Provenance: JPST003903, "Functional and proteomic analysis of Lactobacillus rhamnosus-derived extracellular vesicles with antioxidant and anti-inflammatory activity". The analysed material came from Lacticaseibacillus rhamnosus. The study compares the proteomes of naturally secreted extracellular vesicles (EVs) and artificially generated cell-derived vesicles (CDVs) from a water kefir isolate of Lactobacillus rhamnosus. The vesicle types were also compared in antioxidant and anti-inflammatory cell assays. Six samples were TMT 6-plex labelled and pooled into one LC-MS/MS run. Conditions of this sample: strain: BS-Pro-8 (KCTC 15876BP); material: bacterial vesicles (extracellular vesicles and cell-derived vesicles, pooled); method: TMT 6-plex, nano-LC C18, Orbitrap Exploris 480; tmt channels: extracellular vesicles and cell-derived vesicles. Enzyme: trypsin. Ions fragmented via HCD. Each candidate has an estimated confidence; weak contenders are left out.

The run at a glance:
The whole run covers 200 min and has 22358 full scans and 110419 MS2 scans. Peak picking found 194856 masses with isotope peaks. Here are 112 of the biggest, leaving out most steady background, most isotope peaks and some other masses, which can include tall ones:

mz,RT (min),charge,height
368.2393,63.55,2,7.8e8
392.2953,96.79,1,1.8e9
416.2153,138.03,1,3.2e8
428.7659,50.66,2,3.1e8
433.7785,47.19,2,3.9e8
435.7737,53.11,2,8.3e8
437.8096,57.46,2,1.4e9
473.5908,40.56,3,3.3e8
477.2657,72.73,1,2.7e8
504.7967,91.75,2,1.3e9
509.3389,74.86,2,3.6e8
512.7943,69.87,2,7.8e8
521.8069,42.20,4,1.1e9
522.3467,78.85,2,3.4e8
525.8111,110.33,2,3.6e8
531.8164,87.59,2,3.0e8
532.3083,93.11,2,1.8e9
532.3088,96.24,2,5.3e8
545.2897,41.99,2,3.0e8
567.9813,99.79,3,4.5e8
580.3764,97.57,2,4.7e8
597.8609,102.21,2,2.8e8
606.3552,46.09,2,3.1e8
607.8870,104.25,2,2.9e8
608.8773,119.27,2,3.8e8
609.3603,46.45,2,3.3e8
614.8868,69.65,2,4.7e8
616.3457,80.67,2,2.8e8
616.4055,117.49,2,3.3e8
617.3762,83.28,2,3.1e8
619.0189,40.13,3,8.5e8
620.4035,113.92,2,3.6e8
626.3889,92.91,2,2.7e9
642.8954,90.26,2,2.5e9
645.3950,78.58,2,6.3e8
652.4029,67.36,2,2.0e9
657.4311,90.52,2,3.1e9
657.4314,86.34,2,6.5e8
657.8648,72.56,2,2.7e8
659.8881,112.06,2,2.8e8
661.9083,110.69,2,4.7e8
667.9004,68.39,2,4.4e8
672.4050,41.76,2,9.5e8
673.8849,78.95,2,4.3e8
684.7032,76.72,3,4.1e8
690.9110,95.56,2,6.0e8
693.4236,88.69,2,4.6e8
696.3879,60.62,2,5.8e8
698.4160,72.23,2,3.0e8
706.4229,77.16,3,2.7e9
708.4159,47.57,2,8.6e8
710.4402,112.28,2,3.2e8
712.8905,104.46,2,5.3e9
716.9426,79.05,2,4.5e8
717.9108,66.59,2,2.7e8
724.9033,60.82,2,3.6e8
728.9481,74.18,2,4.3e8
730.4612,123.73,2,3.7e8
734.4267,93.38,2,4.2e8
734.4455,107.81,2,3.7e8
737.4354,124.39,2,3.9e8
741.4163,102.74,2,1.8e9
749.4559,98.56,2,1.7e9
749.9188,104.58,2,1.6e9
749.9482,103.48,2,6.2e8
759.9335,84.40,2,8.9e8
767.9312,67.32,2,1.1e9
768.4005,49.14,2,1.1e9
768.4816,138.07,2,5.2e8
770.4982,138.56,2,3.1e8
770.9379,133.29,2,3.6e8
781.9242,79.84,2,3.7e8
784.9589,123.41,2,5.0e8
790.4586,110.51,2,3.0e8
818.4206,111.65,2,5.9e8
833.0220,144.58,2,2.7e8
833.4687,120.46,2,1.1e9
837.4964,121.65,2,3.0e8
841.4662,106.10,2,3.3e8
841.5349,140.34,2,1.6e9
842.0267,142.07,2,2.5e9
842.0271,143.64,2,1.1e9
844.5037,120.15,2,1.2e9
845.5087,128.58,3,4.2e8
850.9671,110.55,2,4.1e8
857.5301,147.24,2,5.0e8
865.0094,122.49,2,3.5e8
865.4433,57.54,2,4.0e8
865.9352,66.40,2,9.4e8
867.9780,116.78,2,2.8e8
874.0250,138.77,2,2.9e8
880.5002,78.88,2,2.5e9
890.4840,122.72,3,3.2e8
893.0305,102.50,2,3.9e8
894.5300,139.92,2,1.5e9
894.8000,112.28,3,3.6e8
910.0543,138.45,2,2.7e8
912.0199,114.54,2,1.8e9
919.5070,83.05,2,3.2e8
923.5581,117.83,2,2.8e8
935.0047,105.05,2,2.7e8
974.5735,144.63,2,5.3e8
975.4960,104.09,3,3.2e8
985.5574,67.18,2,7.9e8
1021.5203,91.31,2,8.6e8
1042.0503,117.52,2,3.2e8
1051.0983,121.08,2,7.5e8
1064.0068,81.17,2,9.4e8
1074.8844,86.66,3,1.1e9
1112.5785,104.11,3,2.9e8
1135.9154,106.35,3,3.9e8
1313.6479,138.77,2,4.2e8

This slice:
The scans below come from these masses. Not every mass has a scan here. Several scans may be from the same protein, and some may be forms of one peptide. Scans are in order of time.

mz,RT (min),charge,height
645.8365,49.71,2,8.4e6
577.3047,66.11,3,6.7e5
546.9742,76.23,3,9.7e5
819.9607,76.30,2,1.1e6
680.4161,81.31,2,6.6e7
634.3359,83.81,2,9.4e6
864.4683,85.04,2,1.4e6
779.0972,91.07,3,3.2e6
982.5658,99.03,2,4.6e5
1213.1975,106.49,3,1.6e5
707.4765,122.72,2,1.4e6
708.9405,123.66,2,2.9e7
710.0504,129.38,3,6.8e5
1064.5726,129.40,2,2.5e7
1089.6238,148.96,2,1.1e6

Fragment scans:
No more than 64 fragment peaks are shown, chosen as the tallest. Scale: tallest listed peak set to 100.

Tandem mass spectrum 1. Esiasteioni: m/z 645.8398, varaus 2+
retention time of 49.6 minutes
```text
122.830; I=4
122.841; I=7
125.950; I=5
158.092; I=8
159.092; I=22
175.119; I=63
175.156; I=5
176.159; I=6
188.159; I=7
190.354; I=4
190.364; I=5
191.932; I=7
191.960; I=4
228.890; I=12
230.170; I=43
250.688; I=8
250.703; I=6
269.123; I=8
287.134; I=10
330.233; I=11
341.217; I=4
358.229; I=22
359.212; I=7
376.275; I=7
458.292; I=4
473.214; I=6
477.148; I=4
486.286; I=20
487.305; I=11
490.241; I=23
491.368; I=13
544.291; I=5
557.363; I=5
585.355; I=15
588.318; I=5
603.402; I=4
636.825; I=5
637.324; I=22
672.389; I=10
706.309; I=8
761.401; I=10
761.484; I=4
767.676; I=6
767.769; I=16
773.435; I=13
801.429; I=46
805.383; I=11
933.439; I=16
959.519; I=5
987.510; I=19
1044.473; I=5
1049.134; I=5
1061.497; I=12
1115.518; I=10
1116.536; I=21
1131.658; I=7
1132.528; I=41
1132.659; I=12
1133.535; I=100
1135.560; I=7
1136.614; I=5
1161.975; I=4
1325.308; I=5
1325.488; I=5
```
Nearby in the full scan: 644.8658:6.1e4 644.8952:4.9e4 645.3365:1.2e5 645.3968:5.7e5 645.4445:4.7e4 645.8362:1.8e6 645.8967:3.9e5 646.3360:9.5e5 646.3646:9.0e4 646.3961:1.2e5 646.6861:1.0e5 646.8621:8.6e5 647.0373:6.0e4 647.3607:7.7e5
Marked peaks: 175.12 (y1 +R) | 490.24 (y3 +WE) | 706.31 (y5 +SE) | 805.38 (y6 +V) | 933.44 (y7 +Q) | 358.23 (b1 +(tmt)-Q) | 486.29 (b2 +Q) | 585.36 (b3 +V) | 672.39 (b4 +S) | 801.43 (b5 +E) | 987.51 (b6 +W) | 158.09 (y1-NH3) | 287.13 (y2-NH3) | 473.21 (y3-NH3) | 330.23 (a1) | 458.29 (a2) | 557.36 (a3) | 773.44 (a5) | 959.52 (a6) | 636.83 (precursor-H2O²⁺) | 637.32 (precursor-NH3²⁺) | 159.09 (immonium W) | 230.17 (intact tag)
Ranked matches:
- (tmt)-QQVSEWER (very strong, 99%)

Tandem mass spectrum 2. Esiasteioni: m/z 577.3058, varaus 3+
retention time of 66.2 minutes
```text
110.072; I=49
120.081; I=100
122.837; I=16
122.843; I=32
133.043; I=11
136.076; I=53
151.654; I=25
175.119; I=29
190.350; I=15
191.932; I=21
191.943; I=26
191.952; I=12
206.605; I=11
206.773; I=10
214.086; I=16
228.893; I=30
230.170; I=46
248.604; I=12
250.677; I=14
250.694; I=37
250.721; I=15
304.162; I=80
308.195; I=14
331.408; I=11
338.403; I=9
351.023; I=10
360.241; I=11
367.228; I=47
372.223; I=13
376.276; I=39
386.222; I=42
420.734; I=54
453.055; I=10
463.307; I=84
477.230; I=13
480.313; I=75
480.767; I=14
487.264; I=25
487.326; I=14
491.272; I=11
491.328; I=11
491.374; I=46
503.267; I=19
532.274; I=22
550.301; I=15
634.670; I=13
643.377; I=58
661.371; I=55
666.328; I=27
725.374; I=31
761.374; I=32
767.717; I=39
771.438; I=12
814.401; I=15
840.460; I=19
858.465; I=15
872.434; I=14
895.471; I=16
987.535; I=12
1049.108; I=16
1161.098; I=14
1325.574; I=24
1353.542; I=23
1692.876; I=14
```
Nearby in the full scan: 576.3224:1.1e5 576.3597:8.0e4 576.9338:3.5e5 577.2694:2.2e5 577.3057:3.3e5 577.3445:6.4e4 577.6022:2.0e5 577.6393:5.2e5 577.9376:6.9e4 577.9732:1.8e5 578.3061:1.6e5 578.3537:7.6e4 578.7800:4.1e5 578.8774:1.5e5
Marked peaks: 376.28 (y1 +K(tmt)) | 463.31 (y2 +S) | 725.37 (y4 +M(ox)D) | 872.43 (y5 +F) | 367.23 (b1 +(tmt)-H) | 480.31 (b2 +L) | 643.38 (b3 +Y) | 771.44 (b4 +Q) | 386.22 (b4²⁺) | 858.47 (b5 +S) | 503.27 (b6²⁺ +F) | 661.37 (y4-CH4SO) | 895.47 (y6-CH4SO) | 840.46 (b5-H2O) | 420.73 (b5-H2O²⁺) | 987.54 (b6-H2O) | 110.07 (immonium H) | 120.08 (immonium F) | 136.08 (immonium Y) | 230.17 (intact tag)
Ranked matches:
- (tmt)-HLYQSFM(ox)DSK(tmt) (very strong, 99%)

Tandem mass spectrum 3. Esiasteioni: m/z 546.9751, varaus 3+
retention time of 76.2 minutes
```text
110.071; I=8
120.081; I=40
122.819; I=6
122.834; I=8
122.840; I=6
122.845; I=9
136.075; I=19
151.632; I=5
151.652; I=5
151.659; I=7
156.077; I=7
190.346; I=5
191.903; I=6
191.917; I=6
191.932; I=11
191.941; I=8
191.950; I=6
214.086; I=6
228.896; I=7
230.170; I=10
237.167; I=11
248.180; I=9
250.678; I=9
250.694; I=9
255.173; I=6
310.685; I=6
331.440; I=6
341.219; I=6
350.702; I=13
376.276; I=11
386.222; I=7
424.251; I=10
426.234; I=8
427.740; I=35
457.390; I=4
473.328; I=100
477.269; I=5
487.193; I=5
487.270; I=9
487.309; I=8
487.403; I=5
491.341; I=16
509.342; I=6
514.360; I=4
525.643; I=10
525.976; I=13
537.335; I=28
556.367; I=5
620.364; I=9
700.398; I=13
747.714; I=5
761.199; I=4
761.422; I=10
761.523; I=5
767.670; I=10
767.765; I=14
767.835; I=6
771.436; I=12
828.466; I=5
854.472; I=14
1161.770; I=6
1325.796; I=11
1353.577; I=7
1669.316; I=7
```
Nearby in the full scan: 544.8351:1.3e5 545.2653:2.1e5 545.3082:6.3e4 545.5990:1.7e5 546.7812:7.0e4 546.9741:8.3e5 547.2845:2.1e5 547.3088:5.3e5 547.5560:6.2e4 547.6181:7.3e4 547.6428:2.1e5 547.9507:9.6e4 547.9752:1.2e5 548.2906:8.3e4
Marked peaks: 376.28 (y1 +K(tmt)) | 473.33 (y2 +P) | 237.17 (y2²⁺) | 620.36 (y3 +M(ox)) | 310.69 (y3²⁺) | 424.25 (b2 +(tmt)-HG) | 537.34 (b3 +L) | 700.40 (b4 +Y) | 350.70 (b4²⁺) | 771.44 (b5 +A) | 386.22 (b5²⁺) | 556.37 (y3-CH4SO) | 426.23 (y5-NH3²⁺) | 854.47 (b6-H2O) | 427.74 (b6-H2O²⁺) | 509.34 (a3) | 525.64 (precursor-CH4SO³⁺) | 110.07 (immonium H) | 120.08 (immonium F) | 136.08 (immonium Y) | 230.17 (intact tag) | 525.98 (precursor-CH4SO³⁺ iso1)
Ranked matches:
- (tmt)-HGLYATFM(ox)PK(tmt) (very strong, 99%)

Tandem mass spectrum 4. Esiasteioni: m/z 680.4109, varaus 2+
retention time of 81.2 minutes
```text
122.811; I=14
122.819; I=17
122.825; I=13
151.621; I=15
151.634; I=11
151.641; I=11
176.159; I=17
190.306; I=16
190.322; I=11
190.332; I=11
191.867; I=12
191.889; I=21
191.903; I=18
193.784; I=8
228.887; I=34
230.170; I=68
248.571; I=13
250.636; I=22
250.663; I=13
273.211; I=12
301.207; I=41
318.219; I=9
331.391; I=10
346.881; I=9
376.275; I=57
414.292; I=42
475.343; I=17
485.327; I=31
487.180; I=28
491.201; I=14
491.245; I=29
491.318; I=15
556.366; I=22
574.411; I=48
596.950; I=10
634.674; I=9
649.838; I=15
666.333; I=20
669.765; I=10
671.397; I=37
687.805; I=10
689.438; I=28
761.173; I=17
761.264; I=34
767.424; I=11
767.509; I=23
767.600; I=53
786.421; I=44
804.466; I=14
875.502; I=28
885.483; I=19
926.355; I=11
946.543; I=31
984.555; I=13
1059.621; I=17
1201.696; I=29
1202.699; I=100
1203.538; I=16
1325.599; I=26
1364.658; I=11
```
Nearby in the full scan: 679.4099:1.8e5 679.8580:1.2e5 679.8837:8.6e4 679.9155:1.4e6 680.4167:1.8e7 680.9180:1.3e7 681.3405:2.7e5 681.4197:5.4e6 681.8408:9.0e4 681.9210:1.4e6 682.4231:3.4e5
Marked peaks: 376.28 (y1 +K(tmt)) | 475.34 (y2 +V) | 574.41 (y3 +V) | 689.44 (y4 +D) | 804.47 (y5 +D) | 875.50 (y6 +A) | 946.54 (y7 +A) | 1059.62 (y8 +L) | 301.21 (b1 +(tmt)-A) | 414.29 (b2 +L) | 485.33 (b3 +A) | 556.37 (b4 +A) | 671.40 (b5 +D) | 786.42 (b6 +D) | 885.48 (b7 +V) | 984.56 (b8 +V) | 273.21 (a1) | 230.17 (intact tag)
Ranked matches:
- (tmt)-ALAADDVVK(tmt) (strong, 90%)

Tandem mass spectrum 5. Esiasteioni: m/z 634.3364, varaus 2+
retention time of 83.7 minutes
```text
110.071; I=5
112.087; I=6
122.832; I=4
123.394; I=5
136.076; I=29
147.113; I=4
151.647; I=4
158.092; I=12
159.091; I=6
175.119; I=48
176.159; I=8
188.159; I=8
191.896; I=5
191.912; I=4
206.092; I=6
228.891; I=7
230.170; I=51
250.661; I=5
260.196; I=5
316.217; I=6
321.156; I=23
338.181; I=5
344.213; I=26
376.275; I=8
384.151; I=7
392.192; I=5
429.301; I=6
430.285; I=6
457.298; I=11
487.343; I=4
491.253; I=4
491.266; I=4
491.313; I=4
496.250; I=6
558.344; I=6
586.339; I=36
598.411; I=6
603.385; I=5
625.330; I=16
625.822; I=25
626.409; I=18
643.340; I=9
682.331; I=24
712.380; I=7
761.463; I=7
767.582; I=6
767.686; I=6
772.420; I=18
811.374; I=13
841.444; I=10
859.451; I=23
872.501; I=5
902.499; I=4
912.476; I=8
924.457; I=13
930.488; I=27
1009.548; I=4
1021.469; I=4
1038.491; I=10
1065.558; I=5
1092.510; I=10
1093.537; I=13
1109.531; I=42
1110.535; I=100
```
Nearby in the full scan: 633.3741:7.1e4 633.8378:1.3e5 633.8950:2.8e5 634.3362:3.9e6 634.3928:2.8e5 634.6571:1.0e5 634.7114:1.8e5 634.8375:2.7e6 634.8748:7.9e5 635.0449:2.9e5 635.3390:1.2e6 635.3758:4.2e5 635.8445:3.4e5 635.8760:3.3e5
Marked peaks: 175.12 (y1 +R) | 338.18 (y2 +Y) | 496.25 (y4 +SA) | 682.33 (y5 +W) | 811.37 (y6 +E) | 924.46 (y7 +L) | 344.21 (b1 +(tmt)-N) | 457.30 (b2 +L) | 586.34 (b3 +E) | 772.42 (b4 +W) | 859.45 (b5 +S) | 930.49 (b6 +A) | 158.09 (y1-NH3) | 321.16 (y2-NH3) | 392.19 (y3-NH3) | 841.44 (b5-H2O) | 912.48 (b6-H2O) | 316.22 (a1) | 429.30 (a2) | 558.34 (a3) | 902.50 (a6) | 625.33 (precursor-H2O²⁺) | 625.82 (precursor-NH3²⁺) | 112.09 (immonium R-NH3) | 136.08 (immonium Y) | 159.09 (immonium W) | 230.17 (intact tag)
Ranked matches:
- (tmt)-NLEWSAYR (very strong, 99%)

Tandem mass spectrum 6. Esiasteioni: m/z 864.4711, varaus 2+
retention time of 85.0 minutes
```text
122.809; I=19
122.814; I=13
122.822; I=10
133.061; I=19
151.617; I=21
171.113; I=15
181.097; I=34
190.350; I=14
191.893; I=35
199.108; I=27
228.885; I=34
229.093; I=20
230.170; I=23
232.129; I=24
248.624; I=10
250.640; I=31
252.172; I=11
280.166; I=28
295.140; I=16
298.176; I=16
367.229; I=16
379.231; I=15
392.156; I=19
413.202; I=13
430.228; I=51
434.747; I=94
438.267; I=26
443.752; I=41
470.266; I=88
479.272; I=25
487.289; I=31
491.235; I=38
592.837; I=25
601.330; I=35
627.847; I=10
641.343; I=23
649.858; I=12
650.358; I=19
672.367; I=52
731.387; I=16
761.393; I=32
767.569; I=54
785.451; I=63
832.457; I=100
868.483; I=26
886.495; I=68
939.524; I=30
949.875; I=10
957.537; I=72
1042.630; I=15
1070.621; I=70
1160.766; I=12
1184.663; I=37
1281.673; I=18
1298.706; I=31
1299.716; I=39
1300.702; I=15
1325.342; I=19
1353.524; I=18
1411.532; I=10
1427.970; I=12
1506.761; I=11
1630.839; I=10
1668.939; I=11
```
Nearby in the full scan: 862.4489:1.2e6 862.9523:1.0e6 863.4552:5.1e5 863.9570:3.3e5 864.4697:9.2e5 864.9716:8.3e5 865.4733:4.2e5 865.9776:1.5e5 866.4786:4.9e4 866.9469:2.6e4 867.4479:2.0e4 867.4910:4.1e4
Marked peaks: 133.06 (y1 +N) | 232.13 (y2 +V) | 430.23 (y4 +PT) | 367.23 (b1 +(tmt)-H) | 438.27 (b2 +A) | 601.33 (b3 +Y) | 672.37 (b4 +A) | 785.45 (b5 +L) | 886.50 (b6 +T) | 957.54 (b7 +A) | 479.27 (b7²⁺) | 1070.62 (b8 +I) | 1184.66 (b9 +N) | 592.84 (b9²⁺) | 1298.71 (b10 +N) | 649.86 (b10²⁺) | 413.20 (y4-NH3) | 868.48 (b6-H2O) | 939.52 (b7-H2O) | 470.27 (b7-H2O²⁺) | 1281.67 (b10-NH3) | 641.34 (b10-NH3²⁺) | 1042.63 (a8) | 171.11 (internal PT-CO) | 181.10 (internal PT-H2O) | 199.11 (internal PT) | 229.09 (internal NN) | 280.17 (internal PTV-H2O) | 298.18 (internal PTV) | 230.17 (intact tag) | 1299.72 (b10 iso1)
Ranked matches:
- (tmt)-HAYALTAINNPTVN (very strong, 99%)

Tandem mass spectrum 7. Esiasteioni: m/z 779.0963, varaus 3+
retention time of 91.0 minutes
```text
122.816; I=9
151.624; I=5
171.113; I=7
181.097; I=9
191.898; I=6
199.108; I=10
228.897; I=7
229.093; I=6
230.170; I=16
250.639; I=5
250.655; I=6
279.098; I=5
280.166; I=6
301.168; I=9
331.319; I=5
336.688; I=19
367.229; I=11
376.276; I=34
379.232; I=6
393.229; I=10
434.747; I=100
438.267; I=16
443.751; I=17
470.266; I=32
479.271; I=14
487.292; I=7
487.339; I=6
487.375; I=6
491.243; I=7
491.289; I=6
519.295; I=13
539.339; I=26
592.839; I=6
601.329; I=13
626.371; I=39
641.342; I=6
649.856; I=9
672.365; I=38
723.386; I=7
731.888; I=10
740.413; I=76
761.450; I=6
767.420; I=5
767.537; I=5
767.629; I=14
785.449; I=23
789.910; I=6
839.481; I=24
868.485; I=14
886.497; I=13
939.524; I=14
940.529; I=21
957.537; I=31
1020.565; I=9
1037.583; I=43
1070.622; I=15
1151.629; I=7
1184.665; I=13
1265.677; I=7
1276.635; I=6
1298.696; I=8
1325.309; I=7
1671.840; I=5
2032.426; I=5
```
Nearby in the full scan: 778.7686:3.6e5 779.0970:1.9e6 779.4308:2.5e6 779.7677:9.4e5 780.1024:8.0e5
Against scan 6, the neutral mass is about 607.34 Da heavier. Recurring here: scan 6's b6, b7, b7²⁺, b8, b9, b9²⁺, b10 and b10²⁺. Shifted by that mass: scan 6's y1 to 740.41 (y4 here), y2 to 839.48 (y5 here), y4 to 1037.58 (y7 here).
Marked peaks: 376.28 (y1 +K(tmt)) | 539.34 (y2 +Y) | 626.37 (y3 +S) | 740.41 (y4 +N) | 839.48 (y5 +V) | 940.53 (y6 +T) | 1037.58 (y7 +P) | 519.30 (y7²⁺) | 1151.63 (y8 +N) | 1265.68 (y9 +N) | 367.23 (b1 +(tmt)-H) | 438.27 (b2 +A) | 601.33 (b3 +Y) | 301.17 (b3²⁺) | 672.37 (b4 +A) | 336.69 (b4²⁺) | 785.45 (b5 +L) | 393.23 (b5²⁺) | 886.50 (b6 +T) | 443.75 (b6²⁺) | 957.54 (b7 +A) | 479.27 (b7²⁺) | 1070.62 (b8 +I) | 1184.67 (b9 +N) | 592.84 (b9²⁺) | 1298.70 (b10 +N) | 649.86 (b10²⁺) | 723.39 (y4-NH3) | 1020.57 (y7-NH3) | 868.49 (b6-H2O) | 434.75 (b6-H2O²⁺) | 939.52 (b7-H2O) | 470.27 (b7-H2O²⁺) | 641.34 (b10-NH3²⁺) | 171.11 (internal PT-CO) | 181.10 (internal PT-H2O) | 199.11 (internal PT) | 229.09 (internal NN) | 230.17 (intact tag)
Ranked matches:
- (tmt)-HAYALTAINNPTVNSYK(tmt) (very strong, 99%)

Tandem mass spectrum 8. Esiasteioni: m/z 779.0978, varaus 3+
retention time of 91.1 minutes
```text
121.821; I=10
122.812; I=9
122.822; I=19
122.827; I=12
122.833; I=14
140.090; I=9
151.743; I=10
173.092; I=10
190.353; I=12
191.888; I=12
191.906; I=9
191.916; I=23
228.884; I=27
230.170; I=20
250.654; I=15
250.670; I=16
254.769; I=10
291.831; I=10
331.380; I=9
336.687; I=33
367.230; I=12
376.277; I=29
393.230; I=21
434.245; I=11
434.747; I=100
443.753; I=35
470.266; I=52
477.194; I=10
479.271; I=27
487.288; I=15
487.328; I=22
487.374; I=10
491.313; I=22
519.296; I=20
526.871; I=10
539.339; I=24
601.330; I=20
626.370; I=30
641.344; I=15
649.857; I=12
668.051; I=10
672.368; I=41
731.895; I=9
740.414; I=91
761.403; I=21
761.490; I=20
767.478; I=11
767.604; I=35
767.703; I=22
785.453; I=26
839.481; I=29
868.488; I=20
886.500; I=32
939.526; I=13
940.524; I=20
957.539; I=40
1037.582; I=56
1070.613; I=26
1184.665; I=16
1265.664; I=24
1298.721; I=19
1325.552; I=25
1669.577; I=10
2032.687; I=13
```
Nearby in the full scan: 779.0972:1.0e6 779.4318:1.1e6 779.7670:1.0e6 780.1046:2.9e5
Same precursor as scan 7 and at about the same time. Shared peaks include that scan's y2, y3, y4, y5, y6, y7, y7²⁺ and y9.
Marked peaks: 376.28 (y1 +K(tmt)) | 539.34 (y2 +Y) | 626.37 (y3 +S) | 740.41 (y4 +N) | 839.48 (y5 +V) | 940.52 (y6 +T) | 1037.58 (y7 +P) | 519.30 (y7²⁺) | 1265.66 (y9 +NN) | 367.23 (b1 +(tmt)-H) | 601.33 (b3 +AY) | 672.37 (b4 +A) | 336.69 (b4²⁺) | 785.45 (b5 +L) | 393.23 (b5²⁺) | 886.50 (b6 +T) | 443.75 (b6²⁺) | 957.54 (b7 +A) | 479.27 (b7²⁺) | 1070.61 (b8 +I) | 1184.67 (b9 +N) | 649.86 (b10²⁺ +N) | 868.49 (b6-H2O) | 434.75 (b6-H2O²⁺) | 939.53 (b7-H2O) | 470.27 (b7-H2O²⁺) | 641.34 (b10-NH3²⁺) | 173.09 (internal TA) | 230.17 (intact tag)
Ranked matches:
- (tmt)-HAYALTAINNPTVNSYK(tmt) (very strong, 99%)

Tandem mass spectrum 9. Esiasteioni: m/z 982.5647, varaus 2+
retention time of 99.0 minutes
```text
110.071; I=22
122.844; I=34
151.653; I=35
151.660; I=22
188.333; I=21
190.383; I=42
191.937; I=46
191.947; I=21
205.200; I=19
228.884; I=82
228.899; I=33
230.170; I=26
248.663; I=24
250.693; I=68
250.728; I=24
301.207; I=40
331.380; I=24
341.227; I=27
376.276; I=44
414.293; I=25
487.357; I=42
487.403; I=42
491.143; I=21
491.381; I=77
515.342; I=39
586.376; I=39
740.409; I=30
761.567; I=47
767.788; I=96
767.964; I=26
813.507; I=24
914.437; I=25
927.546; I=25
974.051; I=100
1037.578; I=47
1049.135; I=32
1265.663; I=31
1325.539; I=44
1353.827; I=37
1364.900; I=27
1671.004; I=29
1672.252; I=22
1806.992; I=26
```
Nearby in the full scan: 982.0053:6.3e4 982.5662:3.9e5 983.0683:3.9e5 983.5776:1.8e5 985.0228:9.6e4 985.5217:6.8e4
Relative to scan 7, the neutral mass is about 371.15 Da lighter. Shared peaks include that scan's y1, y4, y7 and y9. Shifted by that mass: scan 7's b4 to 301.21 (b1 here), b5 to 414.29 (b2 here), b6 to 515.34 (b3 here), b7 to 586.38 (b4 here), b9 to 813.51 (b6 here).
Marked peaks: 376.28 (y1 +K(tmt)) | 740.41 (y4 +NSY) | 1037.58 (y7 +PTV) | 1265.66 (y9 +NN) | 301.21 (b1 +(tmt)-A) | 414.29 (b2 +L) | 515.34 (b3 +T) | 586.38 (b4 +A) | 813.51 (b6 +IN) | 927.55 (b7 +N) | 974.05 (precursor-NH3²⁺) | 230.17 (intact tag)
Ranked matches:
- (tmt)-ALTAINNPTVNSYK(tmt) (very strong, 99%)

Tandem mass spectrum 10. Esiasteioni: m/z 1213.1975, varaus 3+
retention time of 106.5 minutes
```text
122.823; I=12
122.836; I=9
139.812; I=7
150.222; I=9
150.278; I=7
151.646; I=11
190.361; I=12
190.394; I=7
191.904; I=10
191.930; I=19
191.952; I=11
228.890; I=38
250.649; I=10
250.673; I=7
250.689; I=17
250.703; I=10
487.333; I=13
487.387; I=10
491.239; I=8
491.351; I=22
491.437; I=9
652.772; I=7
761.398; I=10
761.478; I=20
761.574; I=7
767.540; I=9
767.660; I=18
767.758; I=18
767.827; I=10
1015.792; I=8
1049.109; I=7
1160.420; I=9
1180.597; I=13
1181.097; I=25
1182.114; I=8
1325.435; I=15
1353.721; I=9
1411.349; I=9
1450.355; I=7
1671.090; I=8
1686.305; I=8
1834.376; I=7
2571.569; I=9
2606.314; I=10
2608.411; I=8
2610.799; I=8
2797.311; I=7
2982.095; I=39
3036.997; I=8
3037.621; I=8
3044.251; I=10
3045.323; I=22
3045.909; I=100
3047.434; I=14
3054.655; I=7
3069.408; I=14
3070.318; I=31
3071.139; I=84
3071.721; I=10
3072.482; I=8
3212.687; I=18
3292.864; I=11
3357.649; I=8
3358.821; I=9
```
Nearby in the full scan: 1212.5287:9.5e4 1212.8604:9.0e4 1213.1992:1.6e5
Marked peaks: no ion series assigned
Ranked matches: no confident match

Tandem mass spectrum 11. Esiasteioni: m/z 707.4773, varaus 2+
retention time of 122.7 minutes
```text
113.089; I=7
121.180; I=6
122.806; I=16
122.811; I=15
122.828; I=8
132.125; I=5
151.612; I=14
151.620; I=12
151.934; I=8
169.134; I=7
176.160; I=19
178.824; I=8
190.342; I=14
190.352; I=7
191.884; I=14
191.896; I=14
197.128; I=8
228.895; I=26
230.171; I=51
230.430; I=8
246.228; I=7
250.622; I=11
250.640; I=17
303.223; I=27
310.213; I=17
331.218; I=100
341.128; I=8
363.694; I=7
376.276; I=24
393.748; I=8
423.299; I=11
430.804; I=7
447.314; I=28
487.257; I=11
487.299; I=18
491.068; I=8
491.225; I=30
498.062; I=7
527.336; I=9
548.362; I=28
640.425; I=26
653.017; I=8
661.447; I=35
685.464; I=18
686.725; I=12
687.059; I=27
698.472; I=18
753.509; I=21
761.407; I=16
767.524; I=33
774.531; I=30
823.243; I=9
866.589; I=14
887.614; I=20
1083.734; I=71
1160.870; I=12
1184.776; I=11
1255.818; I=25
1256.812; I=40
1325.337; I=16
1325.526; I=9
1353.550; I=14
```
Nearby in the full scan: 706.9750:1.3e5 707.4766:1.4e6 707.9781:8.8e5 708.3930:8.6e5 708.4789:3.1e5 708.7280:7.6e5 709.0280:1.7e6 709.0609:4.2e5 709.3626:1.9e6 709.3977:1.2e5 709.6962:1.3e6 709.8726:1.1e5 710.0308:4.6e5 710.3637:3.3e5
Marked peaks: 376.28 (y1 +K(tmt)) | 447.31 (y2 +A) | 548.36 (y3 +T) | 661.45 (y4 +L) | 774.53 (y5 +I) | 887.61 (y6 +L) | 1083.73 (y8 +PV) | 331.22 (b1 +(tmt)-T) | 527.34 (b3 +PV) | 640.43 (b4 +L) | 753.51 (b5 +I) | 866.59 (b6 +L) | 303.22 (a1) | 698.47 (precursor-H2O²⁺) | 310.21 (internal PVL) | 423.30 (internal PVLI) | 230.17 (intact tag)
Ranked matches:
- (tmt)-TPVLILTAK(tmt) (very strong, 99%)

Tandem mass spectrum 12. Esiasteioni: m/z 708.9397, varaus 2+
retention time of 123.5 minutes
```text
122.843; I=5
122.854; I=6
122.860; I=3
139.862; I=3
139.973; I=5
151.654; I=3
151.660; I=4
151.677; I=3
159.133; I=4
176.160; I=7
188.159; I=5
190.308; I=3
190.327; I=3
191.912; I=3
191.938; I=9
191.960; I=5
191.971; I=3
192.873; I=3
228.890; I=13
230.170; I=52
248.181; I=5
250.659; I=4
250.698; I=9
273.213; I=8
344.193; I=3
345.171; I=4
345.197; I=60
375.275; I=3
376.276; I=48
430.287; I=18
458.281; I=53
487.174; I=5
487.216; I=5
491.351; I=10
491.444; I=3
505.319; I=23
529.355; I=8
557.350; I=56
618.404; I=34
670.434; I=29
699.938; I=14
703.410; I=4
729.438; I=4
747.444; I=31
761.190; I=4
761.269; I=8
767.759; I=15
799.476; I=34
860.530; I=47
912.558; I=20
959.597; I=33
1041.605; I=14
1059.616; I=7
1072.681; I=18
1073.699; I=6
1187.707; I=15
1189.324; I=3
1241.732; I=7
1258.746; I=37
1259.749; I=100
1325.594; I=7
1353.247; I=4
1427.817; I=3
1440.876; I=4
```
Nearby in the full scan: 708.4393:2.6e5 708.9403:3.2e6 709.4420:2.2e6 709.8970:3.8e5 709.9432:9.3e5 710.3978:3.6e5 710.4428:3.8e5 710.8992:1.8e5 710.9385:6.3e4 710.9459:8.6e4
Marked peaks: 376.28 (y1 +K(tmt)) | 505.32 (y2 +E) | 618.40 (y3 +L) | 747.44 (y4 +E) | 860.53 (y5 +L) | 959.60 (y6 +V) | 1072.68 (y7 +I) | 345.20 (b1 +(tmt)-D) | 458.28 (b2 +I) | 557.35 (b3 +V) | 670.43 (b4 +L) | 799.48 (b5 +E) | 912.56 (b6 +L) | 1041.61 (b7 +E) | 729.44 (y4-H2O) | 430.29 (a2) | 529.36 (a3) | 699.94 (precursor-H2O²⁺) | 230.17 (intact tag)
Ranked matches:
- (tmt)-DIVLELEK(tmt) (very strong, 99%)

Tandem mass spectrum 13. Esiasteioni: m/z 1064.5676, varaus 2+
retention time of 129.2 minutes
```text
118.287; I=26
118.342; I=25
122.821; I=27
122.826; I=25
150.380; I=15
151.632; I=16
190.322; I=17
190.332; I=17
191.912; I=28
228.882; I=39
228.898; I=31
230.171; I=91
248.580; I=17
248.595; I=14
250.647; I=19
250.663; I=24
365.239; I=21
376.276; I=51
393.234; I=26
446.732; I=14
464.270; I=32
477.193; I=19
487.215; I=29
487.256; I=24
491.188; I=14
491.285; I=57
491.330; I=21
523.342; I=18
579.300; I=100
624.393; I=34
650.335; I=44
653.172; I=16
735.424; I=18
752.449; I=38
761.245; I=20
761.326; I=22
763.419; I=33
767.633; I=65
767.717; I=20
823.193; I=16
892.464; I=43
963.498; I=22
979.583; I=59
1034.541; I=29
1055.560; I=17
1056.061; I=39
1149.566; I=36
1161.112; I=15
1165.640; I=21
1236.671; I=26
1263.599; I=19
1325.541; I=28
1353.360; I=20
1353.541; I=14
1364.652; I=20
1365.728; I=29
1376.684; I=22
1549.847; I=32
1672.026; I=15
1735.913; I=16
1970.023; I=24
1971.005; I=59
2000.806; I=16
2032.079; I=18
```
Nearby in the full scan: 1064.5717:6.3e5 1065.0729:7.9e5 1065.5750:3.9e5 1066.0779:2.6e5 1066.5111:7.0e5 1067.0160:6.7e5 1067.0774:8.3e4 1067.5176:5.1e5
Marked peaks: 376.28 (y1 +K(tmt)) | 523.34 (y2 +F) | 624.39 (y3 +T) | 752.45 (y4 +Q) | 979.58 (y6 +NI) | 1165.64 (y8 +AD) | 1236.67 (y9 +A) | 1365.73 (y10 +E) | 1549.85 (y12 +AL) | 1735.91 (y14 +AD) | 393.23 (b1 +(tmt)-Y) | 464.27 (b2 +A) | 579.30 (b3 +D) | 650.34 (b4 +A) | 763.42 (b5 +L) | 892.46 (b6 +E) | 963.50 (b7 +A) | 1034.54 (b8 +A) | 1149.57 (b9 +D) | 1263.60 (b10 +N) | 1376.68 (b11 +I) | 735.42 (y4-NH3) | 365.24 (a1) | 1055.56 (precursor-H2O²⁺) | 1056.06 (precursor-NH3²⁺) | 230.17 (intact tag)
Ranked matches:
- (tmt)-YADALEAADNIQTFK(tmt) (very strong, 99%)

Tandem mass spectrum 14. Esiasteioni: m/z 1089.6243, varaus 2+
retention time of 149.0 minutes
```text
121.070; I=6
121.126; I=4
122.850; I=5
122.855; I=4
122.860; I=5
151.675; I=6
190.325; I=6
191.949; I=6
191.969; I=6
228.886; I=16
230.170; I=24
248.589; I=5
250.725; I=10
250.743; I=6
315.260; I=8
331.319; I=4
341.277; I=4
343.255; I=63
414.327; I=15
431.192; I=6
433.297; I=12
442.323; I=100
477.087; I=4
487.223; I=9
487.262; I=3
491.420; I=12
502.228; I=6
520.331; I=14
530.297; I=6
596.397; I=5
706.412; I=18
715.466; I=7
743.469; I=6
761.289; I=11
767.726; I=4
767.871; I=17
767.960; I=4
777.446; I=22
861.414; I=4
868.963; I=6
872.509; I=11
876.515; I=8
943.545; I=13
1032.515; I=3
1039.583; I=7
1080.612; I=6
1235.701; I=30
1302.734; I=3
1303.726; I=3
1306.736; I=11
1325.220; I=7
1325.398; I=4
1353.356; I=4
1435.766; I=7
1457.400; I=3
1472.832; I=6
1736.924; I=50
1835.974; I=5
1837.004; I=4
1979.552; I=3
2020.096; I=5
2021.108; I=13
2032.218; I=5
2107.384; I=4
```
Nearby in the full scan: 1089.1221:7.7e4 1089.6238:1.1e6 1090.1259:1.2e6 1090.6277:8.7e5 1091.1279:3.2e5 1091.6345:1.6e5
Marked peaks: 433.30 (y2 +GK(tmt)) | 520.33 (y3 +S) | 706.41 (y4 +W) | 777.45 (y5 +A) | 876.52 (y6 +V) | 1039.58 (y7 +Y) | 1235.70 (y9 +PV) | 1306.74 (y10 +A) | 1736.92 (y14) | 868.96 (y14²⁺) | 343.26 (b1 +(tmt)-L) | 442.32 (b2 +V) | 596.40 (b4 +PG) | 743.47 (b5 +F) | 872.51 (b6 +E) | 943.55 (b7 +A) | 1302.73 (b10 +PVY) | 1472.83 (b12 +VA) | 315.26 (a1) | 414.33 (a2) | 715.47 (a5) | 1080.61 (precursor-H2O²⁺) | 431.19 (internal PGFE) | 502.23 (internal PGFEA) | 530.30 (internal PVYVA) | 230.17 (intact tag) | 1303.73 (b10 iso1)
Ranked matches:
- (tmt)-LVPGFEAPVYVAWSGK(tmt) (very strong, 99%)

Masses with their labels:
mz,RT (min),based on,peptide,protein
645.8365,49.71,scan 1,(tmt)-QQVSEWER,glnA
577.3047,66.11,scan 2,(tmt)-HLYQSFM(ox)DSK(tmt),glnA
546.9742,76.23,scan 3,(tmt)-HGLYATFM(ox)PK(tmt),glnA
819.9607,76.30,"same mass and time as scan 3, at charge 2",(tmt)-HGLYATFM(ox)PK(tmt),glnA
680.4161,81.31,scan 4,(tmt)-ALAADDVVK(tmt),glnA
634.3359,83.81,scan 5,(tmt)-NLEWSAYR,glnA
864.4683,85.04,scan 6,(tmt)-HAYALTAINNPTVN,glnA
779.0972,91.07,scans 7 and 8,(tmt)-HAYALTAINNPTVNSYK(tmt),glnA
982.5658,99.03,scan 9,(tmt)-ALTAINNPTVNSYK(tmt),glnA
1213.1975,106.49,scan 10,unknown,-
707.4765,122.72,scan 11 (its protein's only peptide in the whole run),(tmt)-TPVLILTAK(tmt),DNA-binding response regulator (A0A508YPU9) (rests on one peptide)
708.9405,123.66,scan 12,(tmt)-DIVLELEK(tmt),glnA
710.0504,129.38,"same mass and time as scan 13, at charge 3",(tmt)-YADALEAADNIQTFK(tmt),glnA
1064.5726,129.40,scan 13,(tmt)-YADALEAADNIQTFK(tmt),glnA
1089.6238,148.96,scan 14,(tmt)-LVPGFEAPVYVAWSGK(tmt),glnA

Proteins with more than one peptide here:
- Scans 1, 2, 3, 4, 5, 6, 7, 8, 9, 12, 13 and 14: 11 peptides of Glutamine synthetase (glnA, A0A2A5L7B2). These scans cover residues 173-180, 203-217, 227-236, 283-299, 301-316, 400-408 and 414-439 of its 446 residues.